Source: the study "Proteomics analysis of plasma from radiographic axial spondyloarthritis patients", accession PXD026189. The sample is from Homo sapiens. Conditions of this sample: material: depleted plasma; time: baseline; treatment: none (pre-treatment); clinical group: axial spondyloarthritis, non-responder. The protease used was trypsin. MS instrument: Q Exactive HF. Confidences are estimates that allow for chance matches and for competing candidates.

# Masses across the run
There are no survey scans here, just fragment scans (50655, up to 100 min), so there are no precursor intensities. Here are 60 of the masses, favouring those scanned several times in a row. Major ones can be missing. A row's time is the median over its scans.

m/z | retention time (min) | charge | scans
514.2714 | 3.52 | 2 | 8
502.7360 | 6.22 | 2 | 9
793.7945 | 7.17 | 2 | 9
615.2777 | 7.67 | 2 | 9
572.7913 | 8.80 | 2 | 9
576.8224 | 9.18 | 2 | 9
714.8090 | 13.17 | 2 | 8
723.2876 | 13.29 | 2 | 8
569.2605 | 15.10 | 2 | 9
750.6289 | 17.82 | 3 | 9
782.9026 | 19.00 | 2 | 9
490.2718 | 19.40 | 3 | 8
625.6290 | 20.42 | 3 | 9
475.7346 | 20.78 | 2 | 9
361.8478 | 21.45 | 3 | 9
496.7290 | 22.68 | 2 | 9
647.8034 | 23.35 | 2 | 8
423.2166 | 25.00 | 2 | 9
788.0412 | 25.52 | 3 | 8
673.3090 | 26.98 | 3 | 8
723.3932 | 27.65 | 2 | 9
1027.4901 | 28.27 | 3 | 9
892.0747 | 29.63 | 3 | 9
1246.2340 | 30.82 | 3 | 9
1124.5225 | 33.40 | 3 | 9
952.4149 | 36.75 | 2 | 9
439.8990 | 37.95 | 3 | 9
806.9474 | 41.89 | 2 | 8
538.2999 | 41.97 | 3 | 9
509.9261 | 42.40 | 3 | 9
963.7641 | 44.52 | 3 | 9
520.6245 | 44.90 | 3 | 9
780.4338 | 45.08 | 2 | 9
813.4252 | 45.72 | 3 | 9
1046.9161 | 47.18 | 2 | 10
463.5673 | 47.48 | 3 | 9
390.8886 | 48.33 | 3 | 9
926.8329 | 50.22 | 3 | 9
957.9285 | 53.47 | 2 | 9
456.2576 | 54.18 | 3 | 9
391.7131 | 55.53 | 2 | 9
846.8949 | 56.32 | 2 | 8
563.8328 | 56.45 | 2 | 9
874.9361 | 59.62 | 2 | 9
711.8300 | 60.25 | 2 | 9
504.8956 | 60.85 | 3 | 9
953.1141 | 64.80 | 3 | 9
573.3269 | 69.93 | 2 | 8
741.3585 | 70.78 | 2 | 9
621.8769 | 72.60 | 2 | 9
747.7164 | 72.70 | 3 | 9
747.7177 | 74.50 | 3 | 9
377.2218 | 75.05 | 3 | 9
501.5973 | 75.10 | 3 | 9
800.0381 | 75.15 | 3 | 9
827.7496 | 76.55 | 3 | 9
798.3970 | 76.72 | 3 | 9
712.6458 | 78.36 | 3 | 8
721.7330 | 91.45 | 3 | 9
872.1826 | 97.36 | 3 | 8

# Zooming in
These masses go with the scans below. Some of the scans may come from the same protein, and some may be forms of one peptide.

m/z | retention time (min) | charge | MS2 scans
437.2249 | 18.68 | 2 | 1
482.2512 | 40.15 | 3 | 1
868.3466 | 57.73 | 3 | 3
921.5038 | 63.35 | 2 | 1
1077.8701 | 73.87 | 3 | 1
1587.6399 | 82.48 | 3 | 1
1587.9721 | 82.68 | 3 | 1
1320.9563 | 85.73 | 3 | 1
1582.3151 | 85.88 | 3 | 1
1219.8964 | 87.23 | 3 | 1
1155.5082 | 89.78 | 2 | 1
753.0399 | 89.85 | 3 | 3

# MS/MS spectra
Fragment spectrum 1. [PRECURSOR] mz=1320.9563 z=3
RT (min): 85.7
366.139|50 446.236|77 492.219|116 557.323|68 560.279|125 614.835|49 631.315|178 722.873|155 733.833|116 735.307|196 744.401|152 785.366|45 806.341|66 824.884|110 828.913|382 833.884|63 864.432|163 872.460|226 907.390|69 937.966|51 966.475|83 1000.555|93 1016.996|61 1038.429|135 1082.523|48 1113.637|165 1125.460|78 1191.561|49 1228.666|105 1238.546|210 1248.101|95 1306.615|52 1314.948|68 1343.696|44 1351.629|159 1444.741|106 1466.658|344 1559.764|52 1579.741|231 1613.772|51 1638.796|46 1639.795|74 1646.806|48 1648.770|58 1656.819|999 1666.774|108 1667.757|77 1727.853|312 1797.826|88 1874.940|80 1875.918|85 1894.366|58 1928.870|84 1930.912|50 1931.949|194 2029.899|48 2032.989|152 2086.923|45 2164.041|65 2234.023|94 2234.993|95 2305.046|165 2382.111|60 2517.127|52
Proposed sequence: YRGDQDATMSILDISMMTGFAPDTDDLKQLANGVDR 0.99
Source protein: Complement C3 (C3, P01024)
Assignments:
ion	m/z
y4	446.236
y5	560.279
y6	631.315
y7	744.401
y8	872.460
y9	1000.555
y10	1113.637
y10^2	557.323
y11	1228.666
y11^2	614.835
y12	1343.696
y13	1444.741
y13^2	722.873
y14	1559.764
y15	1656.819
y15^2	828.913
y16	1727.853
y16^2	864.432
y17	1874.940
y17^2	937.966
y18	1931.949
y18^2	966.475
y19	2032.989
y19^2	1016.996
y20	2164.041
y20^2	1082.523
y22	2382.111
y22^2	1191.561
y23^2	1248.101
y30^2	1613.772
b4	492.219
b6	735.307
b7	806.341
b8	907.390
b9	1038.429
b10	1125.460
b11	1238.546
b12	1351.629
b13	1466.658
b13^2	733.833
b14	1579.741
b15	1666.774
b15^2	833.884
b16	1797.826
b17	1928.870
b18	2029.899
b19	2086.923
b21	2305.046
b23	2517.127
y15-18	1638.796
y15-17	1639.795
b15-18	1648.770
b15-18^2	824.884
p-18^3	1314.948

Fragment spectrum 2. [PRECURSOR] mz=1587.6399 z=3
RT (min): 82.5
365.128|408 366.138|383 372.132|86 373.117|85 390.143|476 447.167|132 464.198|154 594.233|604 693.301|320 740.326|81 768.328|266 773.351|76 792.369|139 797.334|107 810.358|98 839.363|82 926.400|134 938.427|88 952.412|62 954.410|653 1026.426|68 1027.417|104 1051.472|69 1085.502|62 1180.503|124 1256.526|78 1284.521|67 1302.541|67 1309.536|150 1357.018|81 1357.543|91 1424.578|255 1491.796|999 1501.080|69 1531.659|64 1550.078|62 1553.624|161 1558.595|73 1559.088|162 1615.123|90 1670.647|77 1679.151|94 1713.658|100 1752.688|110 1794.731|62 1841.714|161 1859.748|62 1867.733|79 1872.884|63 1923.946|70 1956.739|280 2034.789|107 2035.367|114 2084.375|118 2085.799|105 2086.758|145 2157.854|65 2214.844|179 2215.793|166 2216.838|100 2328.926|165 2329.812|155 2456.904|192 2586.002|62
Proposed sequence: DTWVEHWPEEDEC(+57.02)QDEENQKQC(+57.02)QDLGAFTESM(+15.99)VVFGC(+57.02)PN via the M+1 peak 0.60; alternatively DTWVEHWPEEDEC(+57.02)QDEENQKQ(+0.98)C(+57.02)QDLGAFTESM(+15.99)VVFGC(+57.02)PN 0.05; alternatively DTWVEHWPEEDEC(+57.02)QDEEN(+0.98)QKQC(+57.02)QDLGAFTESM(+15.99)VVFGC(+57.02)PN 0.05; alternatively DTWVEHWPEEDEC(+57.02)QDEENQKQC(+57.02)Q(+0.98)DLGAFTESM(+15.99)VVFGC(+57.02)PN 0.05; alternatively anything else 0.25
Source protein: Complement C3 (C3, P01024), if the peptide is right
Assignments under the best match:
ion	m/z
y3	390.143
y4	447.167
y5	594.233
y6	693.301
y7	792.369
y9	1026.426
y11	1256.526
y14	1531.659
b6	768.328
b7	954.410
b8	1051.472
b9	1180.503
b10	1309.536
b11	1424.578
b12	1553.624
b13	1713.658
b14	1841.714
b15	1956.739
b16	2085.799
b17	2214.844
b19	2456.904
b21^2	1357.018
b23^2	1501.080
b24^2	1558.595
b25^2	1615.123
b27^2	1679.151
b28^2	1752.688
b30^2	1867.733
y3-18	372.132
y3-17	373.117
b20-17^2	1284.521
b24-17^2	1550.078
b27-17^2	1670.647
b29-17^2	1794.731
internal-FGC(+57.02)	365.128
internal-VFGC(+57.02)	464.198
b24^2 iso1	1559.088

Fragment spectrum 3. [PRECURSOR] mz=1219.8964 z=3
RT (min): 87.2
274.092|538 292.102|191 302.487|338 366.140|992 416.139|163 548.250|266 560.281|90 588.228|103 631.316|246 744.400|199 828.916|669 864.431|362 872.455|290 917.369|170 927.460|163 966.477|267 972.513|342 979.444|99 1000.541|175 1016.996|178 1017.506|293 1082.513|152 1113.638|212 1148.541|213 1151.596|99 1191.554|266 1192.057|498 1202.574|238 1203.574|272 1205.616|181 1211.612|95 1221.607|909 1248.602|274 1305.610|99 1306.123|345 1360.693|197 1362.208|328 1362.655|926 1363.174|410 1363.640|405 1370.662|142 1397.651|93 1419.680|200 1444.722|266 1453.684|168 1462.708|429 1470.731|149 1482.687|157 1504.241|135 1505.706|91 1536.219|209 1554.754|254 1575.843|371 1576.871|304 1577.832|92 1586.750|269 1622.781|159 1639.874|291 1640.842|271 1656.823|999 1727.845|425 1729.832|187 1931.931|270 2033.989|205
Compared with scan 1, the neutral mass is about 303.18 Da lighter. Recurring here: that scan's y15^2, y16, y16^2, y18, y18^2, y19^2, y20^2 and y22^2.
Proposed sequence: GDQDATM(+15.99)SILDISMMTGFAPDTDDLKQLANGVDR 0.90
Source protein: Complement C3 (C3, P01024)
Assignments:
ion	m/z
y5	560.281
y6	631.316
y7	744.400
y8	872.455
y9	1000.541
y10	1113.638
y13	1444.722
y15	1656.823
y15^2	828.916
y16	1727.845
y16^2	864.431
y18	1931.931
y18^2	966.477
y19^2	1016.996
y20^2	1082.513
y22^2	1191.554
y24^2	1305.610
b4	416.139
b6	588.228
y27-17^2	1453.684
b9-18	917.369
y19^2 iso1	1017.506
y22^2 iso1	1192.057

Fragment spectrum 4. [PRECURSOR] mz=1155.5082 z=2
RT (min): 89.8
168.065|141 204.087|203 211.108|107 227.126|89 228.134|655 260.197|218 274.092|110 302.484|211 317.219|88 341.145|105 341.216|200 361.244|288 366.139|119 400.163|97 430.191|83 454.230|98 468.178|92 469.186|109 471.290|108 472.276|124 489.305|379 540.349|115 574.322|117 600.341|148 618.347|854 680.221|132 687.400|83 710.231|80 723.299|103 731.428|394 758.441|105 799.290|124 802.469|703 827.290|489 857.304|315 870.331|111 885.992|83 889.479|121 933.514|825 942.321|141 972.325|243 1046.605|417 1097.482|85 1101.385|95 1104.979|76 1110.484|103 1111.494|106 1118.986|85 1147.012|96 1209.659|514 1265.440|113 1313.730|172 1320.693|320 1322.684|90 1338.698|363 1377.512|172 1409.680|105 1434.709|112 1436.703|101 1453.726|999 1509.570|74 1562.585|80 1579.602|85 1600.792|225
Proposed sequence: VQLSNDFDEYIMAIEQTIK, carrying an iron(III) ion in place of three protons (+52.911 Da) at an undetermined site 0.90
Source protein: Complement C3 (C3, P01024)
Assignments:
ion	m/z
y2	260.197
y3	361.244
y4	489.305
y5	618.347
y6	731.428
y7	802.469
y8	933.514
y9	1046.605
y10	1209.659
y11	1338.698
y12	1453.726
y13	1600.792
b2	228.134
b3	341.216
b6	710.231
b7	857.304
b8	972.325
b9	1101.385
b11	1377.512
b13	1579.602
y4-18	471.290
y4-17	472.276
y5-18	600.341
y11-18	1320.693
y12-17	1436.703
y18-17^2	1097.482
b2-17	211.108
b13-17	1562.585
p-17^2	1147.012

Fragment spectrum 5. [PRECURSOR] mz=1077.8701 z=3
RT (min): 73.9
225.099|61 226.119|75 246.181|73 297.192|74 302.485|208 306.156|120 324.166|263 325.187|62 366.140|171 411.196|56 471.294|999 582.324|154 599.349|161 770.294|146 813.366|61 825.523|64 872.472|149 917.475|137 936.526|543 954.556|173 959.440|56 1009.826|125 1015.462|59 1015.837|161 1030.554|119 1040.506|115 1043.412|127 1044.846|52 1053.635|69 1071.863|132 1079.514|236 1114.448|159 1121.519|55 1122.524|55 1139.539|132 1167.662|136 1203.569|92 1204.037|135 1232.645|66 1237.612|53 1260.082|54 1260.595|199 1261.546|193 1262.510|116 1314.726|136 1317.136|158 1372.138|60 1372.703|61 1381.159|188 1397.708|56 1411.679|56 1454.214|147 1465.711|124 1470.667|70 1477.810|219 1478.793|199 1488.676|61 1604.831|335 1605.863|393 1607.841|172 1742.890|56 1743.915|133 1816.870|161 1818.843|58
Proposed sequence: VSHSEDDC(+57.02)LAFKVHQYFNVELIQPGAVK via the M+1 peak 0.50; alternatively VSHSEDDC(+57.02)LAFKVHQ(+0.98)YFNVELIQPGAVK 0.40; alternatively anything else 0.10
A deamidated peptide is hard to tell from a heavier isotope of the unmodified one.
Source protein: Complement C3 (C3, P01024)
Assignments under the best match:
ion	m/z
y2	246.181
y5	471.294
y6	599.349
y8	825.523
y9	954.556
y10	1053.635
y11	1167.662
y12	1314.726
y13	1477.810
y14	1605.863
y15	1742.890
y25^2	1454.214
b3	324.166
b4	411.196
b7	770.294
b9	1043.412
b10	1114.448
b13	1488.676
b14^2	813.366
b21^2	1260.082
y6-17	582.324
b3-18	306.156
b13-18	1470.667
b23-17^2	1372.138
p-17^3	1071.863
internal-SH	225.099
internal-QP	226.119
internal-PGAV	325.187

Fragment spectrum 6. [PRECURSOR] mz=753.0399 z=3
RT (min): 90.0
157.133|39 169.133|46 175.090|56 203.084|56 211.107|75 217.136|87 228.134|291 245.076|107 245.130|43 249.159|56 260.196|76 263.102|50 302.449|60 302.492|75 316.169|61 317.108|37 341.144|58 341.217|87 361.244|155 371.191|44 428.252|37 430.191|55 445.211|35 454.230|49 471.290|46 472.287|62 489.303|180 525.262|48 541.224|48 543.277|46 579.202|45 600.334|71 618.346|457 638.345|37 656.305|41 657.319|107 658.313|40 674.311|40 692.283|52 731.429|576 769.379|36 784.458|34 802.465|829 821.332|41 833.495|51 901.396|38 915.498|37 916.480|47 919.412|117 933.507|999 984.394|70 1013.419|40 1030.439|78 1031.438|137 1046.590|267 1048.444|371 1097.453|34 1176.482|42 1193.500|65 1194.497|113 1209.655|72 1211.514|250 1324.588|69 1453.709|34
Compared with scan 4, the neutral mass is about 52.90 Da lighter. Shared peaks include scan 4's y4, y5, y6, y7, y8, y9, y10 and y12. Moved by the same mass: scan 4's b6 to 657.319, b8 to 919.412, b11 to 1324.588.
Proposed sequence: VQLSNDFDEYIMAIEQTIK 0.99
Source protein: Complement C3 (C3, P01024)
Assignments:
ion	m/z
y2	260.196
y3	361.244
y4	489.303
y5	618.346
y6	731.429
y7	802.465
y8	933.507
y9	1046.590
y10	1209.655
y12	1453.709
b2	228.134
b3	341.217
b4	428.252
b6	657.319
b8	919.412
b9	1048.444
b10	1211.514
b11	1324.588
y4-18	471.290
y5-18	600.334
y7-18	784.458
y8-18	915.498
y8-17	916.480
b2-17	211.107
b5-17	525.262
b8-18	901.396
b9-18	1030.439
b9-17	1031.438
b10-18	1193.500
b10-17	1194.497
internal-MA-28	175.090
internal-MA	203.084
internal-IM-28	217.136
internal-DE	245.076
internal-IM	245.130
internal-DF	263.102
internal-IMA	316.169
internal-SND	317.108
internal-IEQ	371.191
internal-LSND	430.191
internal-MAIE	445.211

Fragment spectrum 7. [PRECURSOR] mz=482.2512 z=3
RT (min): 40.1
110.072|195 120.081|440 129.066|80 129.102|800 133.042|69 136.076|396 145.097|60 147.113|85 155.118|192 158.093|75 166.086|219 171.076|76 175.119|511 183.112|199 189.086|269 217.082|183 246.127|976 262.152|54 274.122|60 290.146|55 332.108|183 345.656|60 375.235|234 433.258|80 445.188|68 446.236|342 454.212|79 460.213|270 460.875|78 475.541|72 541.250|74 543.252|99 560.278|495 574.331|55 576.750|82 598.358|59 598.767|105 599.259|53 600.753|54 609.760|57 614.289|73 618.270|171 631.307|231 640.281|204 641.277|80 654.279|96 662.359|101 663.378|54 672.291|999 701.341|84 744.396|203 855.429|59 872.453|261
Against scan 1, this peptide measures about 2516.12 Da lighter. Shared peaks include that scan's y4, y5, y6, y7 and y8.
Proposed sequence: TDDLKQLANGVDR 0.99
Source protein: Complement C3 (C3, P01024)
Assignments:
ion	m/z
y1	175.119
y2	290.146
y4	446.236
y5	560.278
y6	631.307
y7	744.396
y8	872.453
b2	217.082
b3	332.108
b4	445.188
b6	701.341
y1-17	158.093
y5-17	543.252
y6-17	614.289
y8-17	855.429
a2	189.086

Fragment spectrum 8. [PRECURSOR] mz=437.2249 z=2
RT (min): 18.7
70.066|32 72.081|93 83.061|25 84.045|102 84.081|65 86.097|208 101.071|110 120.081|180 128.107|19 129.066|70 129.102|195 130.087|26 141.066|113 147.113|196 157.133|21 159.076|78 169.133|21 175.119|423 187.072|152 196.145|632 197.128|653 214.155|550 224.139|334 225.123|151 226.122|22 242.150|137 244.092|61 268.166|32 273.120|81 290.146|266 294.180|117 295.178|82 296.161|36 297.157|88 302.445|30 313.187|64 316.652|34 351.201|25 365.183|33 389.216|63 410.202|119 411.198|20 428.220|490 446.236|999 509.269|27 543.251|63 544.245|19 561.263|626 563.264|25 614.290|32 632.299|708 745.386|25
Relative to scan 7, the neutral mass is about 571.30 Da lighter. Shared peaks include scan 7's y1, y2 and y4.
Proposed sequence: QLAN(+0.98)GVDR 0.99
Source protein: Complement C3 (C3, P01024)
Assignments:
ion	m/z
y1	175.119
y2	290.146
y3	389.216
y4	446.236
y5	561.263
y6	632.299
y6^2	316.652
y7	745.386
b2	242.150
b3	313.187
y2-17	273.120
y5-18	543.251
y6-18	614.290
b2-18	224.139
b2-17	225.123
b3-18	295.178
b3-17	296.161
b4-18	410.202
a1	101.071
a2	214.155
internal-AN(+0.98)-28	159.076
internal-AN(+0.98)	187.072
internal-AN(+0.98)G	244.092
immonium V	72.081
immonium Q-17	84.045
immonium L/I	86.097

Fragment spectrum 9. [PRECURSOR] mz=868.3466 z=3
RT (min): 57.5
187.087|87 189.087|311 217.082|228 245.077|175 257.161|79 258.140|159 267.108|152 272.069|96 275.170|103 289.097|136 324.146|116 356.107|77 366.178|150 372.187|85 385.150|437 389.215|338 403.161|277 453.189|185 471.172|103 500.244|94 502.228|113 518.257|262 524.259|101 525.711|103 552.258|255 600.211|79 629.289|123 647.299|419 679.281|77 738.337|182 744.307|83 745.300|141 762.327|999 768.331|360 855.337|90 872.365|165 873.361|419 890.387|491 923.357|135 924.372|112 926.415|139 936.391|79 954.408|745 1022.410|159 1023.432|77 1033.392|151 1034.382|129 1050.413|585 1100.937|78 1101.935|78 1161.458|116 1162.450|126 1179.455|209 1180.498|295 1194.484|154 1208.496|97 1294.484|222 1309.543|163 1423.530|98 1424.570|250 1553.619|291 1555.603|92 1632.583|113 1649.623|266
Proposed sequence: DTWVEHWPEEDEC(+57.02)QDEENQK 0.99
Source protein: Complement C3 (C3, P01024)
Assignments:
ion	m/z
y2	275.170
y3	389.215
y4	518.257
y5	647.299
y6	762.327
y7	890.387
y8	1050.413
y8^2	525.711
y9	1179.455
y10	1294.484
y11	1423.530
y13	1649.623
y17^2	1100.937
b2	217.082
b3	403.161
b4	502.228
b6	768.331
b7	954.408
b9	1180.498
b10	1309.543
b11	1424.570
b12	1553.619
y2-18	257.161
y3-17	372.187
y4-18	500.244
y5-18	629.289
y6-17	745.300
y7-18	872.365
y7-17	873.361
y8-17	1033.392
y9-18	1161.458
y13-17	1632.583
b3-18	385.150
b7-18	936.391
b16-18^2	1034.382
a2	189.087
a7	926.415
internal-ED	245.077
internal-EH	267.108
internal-C(+57.02)Q	289.097
internal-HW	324.146
internal-VEH	366.178
internal-EHW	453.189
internal-PEED	471.172
internal-WVEH	552.258
internal-PEEDE	600.211

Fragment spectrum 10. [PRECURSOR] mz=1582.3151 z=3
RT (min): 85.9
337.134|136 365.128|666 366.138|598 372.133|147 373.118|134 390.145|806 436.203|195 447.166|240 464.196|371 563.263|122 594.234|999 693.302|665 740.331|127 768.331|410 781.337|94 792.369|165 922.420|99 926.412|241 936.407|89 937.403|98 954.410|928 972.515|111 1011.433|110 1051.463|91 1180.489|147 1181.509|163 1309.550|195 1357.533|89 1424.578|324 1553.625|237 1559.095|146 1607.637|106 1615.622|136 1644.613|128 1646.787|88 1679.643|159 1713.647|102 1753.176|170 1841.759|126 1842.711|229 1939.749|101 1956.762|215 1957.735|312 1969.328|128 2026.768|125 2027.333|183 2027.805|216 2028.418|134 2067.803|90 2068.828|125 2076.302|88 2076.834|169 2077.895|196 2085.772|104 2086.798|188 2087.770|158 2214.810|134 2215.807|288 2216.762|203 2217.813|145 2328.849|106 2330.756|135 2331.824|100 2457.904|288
Proposed sequence: DTWVEHWPEEDEC(+57.02)QDEENQ(+0.98)KQC(+57.02)QDLGAFTESMVVFGC(+57.02)PN 0.50; alternatively DTWVEHWPEEDEC(+57.02)Q(+0.98)DEENQKQC(+57.02)QDLGAFTESMVVFGC(+57.02)PN 0.15; alternatively DTWVEHWPEEDEC(+57.02)QDEEN(+0.98)QKQC(+57.02)QDLGAFTESMVVFGC(+57.02)PN 0.10; alternatively DTWVEHWPEEDEC(+57.02)QDEENQKQ(+0.98)C(+57.02)QDLGAFTESMVVFGC(+57.02)PN 0.10; alternatively anything else 0.15
The peaks do not settle the modification site.
Source protein: Complement C3 (C3, P01024)
Assignments under the best match:
ion	m/z
y3	390.145
y4	447.166
y5	594.234
y6	693.302
y7	792.369
b6	768.331
b7	954.410
b8	1051.463
b10	1309.550
b11	1424.578
b12	1553.625
b13	1713.647
b16	2085.772
b17	2214.810
b18	2328.849
b19	2457.904
b21^2	1357.533
b24^2	1559.095
b25^2	1615.622
b27^2	1679.643
b28^2	1753.176
y3-18	372.133
y3-17	373.118
b7-18	936.407
a6	740.331
a7	926.412
internal-FGC(+57.02)	365.128
internal-VFGC(+57.02)	464.196
b7-18 iso1	937.403
b17 iso1	2215.807

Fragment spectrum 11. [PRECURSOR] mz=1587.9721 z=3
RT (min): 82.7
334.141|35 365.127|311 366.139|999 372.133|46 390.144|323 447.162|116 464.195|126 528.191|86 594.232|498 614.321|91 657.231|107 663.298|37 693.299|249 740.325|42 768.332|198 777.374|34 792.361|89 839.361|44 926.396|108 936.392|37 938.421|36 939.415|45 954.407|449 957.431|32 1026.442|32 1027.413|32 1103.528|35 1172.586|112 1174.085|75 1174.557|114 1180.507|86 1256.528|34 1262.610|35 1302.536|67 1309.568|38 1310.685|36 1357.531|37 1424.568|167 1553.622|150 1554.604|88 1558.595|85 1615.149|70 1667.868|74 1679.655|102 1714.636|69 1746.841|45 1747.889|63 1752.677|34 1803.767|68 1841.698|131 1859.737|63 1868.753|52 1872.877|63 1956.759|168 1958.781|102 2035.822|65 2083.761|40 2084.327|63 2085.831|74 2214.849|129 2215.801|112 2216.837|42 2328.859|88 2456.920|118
Proposed sequence: DTWVEHWPEEDEC(+57.02)QDEENQKQ(+0.98)C(+57.02)QDLGAFTESM(+15.99)VVFGC(+57.02)PN via the M+1 peak 0.70; alternatively DTWVEHWPEEDEC(+57.02)QDEENQKQC(+57.02)Q(+0.98)DLGAFTESM(+15.99)VVFGC(+57.02)PN via the M+1 peak 0.20
Source protein: Complement C3 (C3, P01024)
Assignments under the best match:
ion	m/z
y3	390.144
y4	447.162
y5	594.232
y6	693.299
y7	792.361
y8	939.415
y9	1026.442
y11	1256.528
b6	768.332
b7	954.407
b9	1180.507
b10	1309.568
b11	1424.568
b12	1553.622
b14	1841.698
b15	1956.759
b17	2214.849
b18	2328.859
b19	2456.920
b21^2	1357.531
b27^2	1679.655
b34^2	2084.327
y3-18	372.133
b7-18	936.392
b30-17^2	1859.737
internal-SM(+15.99)V	334.141
internal-FGC(+57.02)	365.127
internal-VFGC(+57.02)	464.195

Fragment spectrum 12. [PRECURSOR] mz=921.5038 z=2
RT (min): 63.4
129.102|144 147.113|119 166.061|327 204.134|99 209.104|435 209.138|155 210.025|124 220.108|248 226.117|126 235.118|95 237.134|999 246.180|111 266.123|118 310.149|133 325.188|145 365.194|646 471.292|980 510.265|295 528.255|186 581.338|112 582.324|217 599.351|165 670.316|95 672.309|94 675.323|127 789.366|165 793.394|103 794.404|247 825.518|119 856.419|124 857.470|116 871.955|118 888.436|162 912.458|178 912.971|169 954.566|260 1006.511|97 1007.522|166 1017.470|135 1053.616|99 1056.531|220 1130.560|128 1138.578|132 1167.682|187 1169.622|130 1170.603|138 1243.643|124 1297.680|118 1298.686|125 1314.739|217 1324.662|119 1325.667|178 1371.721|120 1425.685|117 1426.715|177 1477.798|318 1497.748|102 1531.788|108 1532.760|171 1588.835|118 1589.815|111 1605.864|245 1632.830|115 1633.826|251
Proposed sequence: VHQYFNVELIQPGAVK 0.99
Source protein: Complement C3 (C3, P01024)
Assignments:
ion	m/z
y1	147.113
y2	246.180
y5	471.292
y6	599.351
y8	825.518
y9	954.566
y10	1053.616
y11	1167.682
y12	1314.739
y13	1477.798
y14	1605.864
y15^2	871.955
b2	237.134
b3	365.194
b4	528.255
b5	675.323
b6	789.366
b7	888.436
b8	1017.470
b9	1130.560
b10	1243.643
y1-18	129.102
y6-17	582.324
y14-17	1588.835
a2	209.138
internal-QP	226.117
internal-HQ	266.123
internal-PGAV	325.188

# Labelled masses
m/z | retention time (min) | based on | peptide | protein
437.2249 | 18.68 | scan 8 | QLAN(+0.98)GVDR | C3
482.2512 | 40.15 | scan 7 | TDDLKQLANGVDR | C3
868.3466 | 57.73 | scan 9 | DTWVEHWPEEDEC(+57.02)QDEENQK | C3
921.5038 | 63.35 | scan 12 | VHQYFNVELIQPGAVK | C3
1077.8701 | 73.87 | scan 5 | VSHSEDDC(+57.02)LAFKVHQYFNVELIQPGAVK via the M+1 peak (uncertain) | C3
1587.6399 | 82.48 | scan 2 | DTWVEHWPEEDEC(+57.02)QDEENQKQC(+57.02)QDLGAFTESM(+15.99)VVFGC(+57.02)PN via the M+1 peak (uncertain) | C3, if the peptide is right
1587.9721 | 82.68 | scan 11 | DTWVEHWPEEDEC(+57.02)QDEENQKQ(+0.98)C(+57.02)QDLGAFTESM(+15.99)VVFGC(+57.02)PN via the M+1 peak (uncertain) | C3
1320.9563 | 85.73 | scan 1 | YRGDQDATMSILDISMMTGFAPDTDDLKQLANGVDR | C3
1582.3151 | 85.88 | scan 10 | DTWVEHWPEEDEC(+57.02)QDEENQ(+0.98)KQC(+57.02)QDLGAFTESMVVFGC(+57.02)PN (site uncertain) | C3
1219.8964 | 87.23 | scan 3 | GDQDATM(+15.99)SILDISMMTGFAPDTDDLKQLANGVDR | C3
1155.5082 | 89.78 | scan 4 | VQLSNDFDEYIMAIEQTIK plus an iron(III) ion in place of three protons (+52.911 Da), site not determined | C3
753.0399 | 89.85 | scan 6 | VQLSNDFDEYIMAIEQTIK | C3

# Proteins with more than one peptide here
- Scans 1, 3, 4, 5, 6, 7, 8, 9, 10, 11 and 12: 9 peptides of Complement C3 (C3, P01024). These scans cover residues 1392-1427, 1451-1478, 1552-1570 and 1625-1663 of its 1663 residues. Scan 2 may belong here too.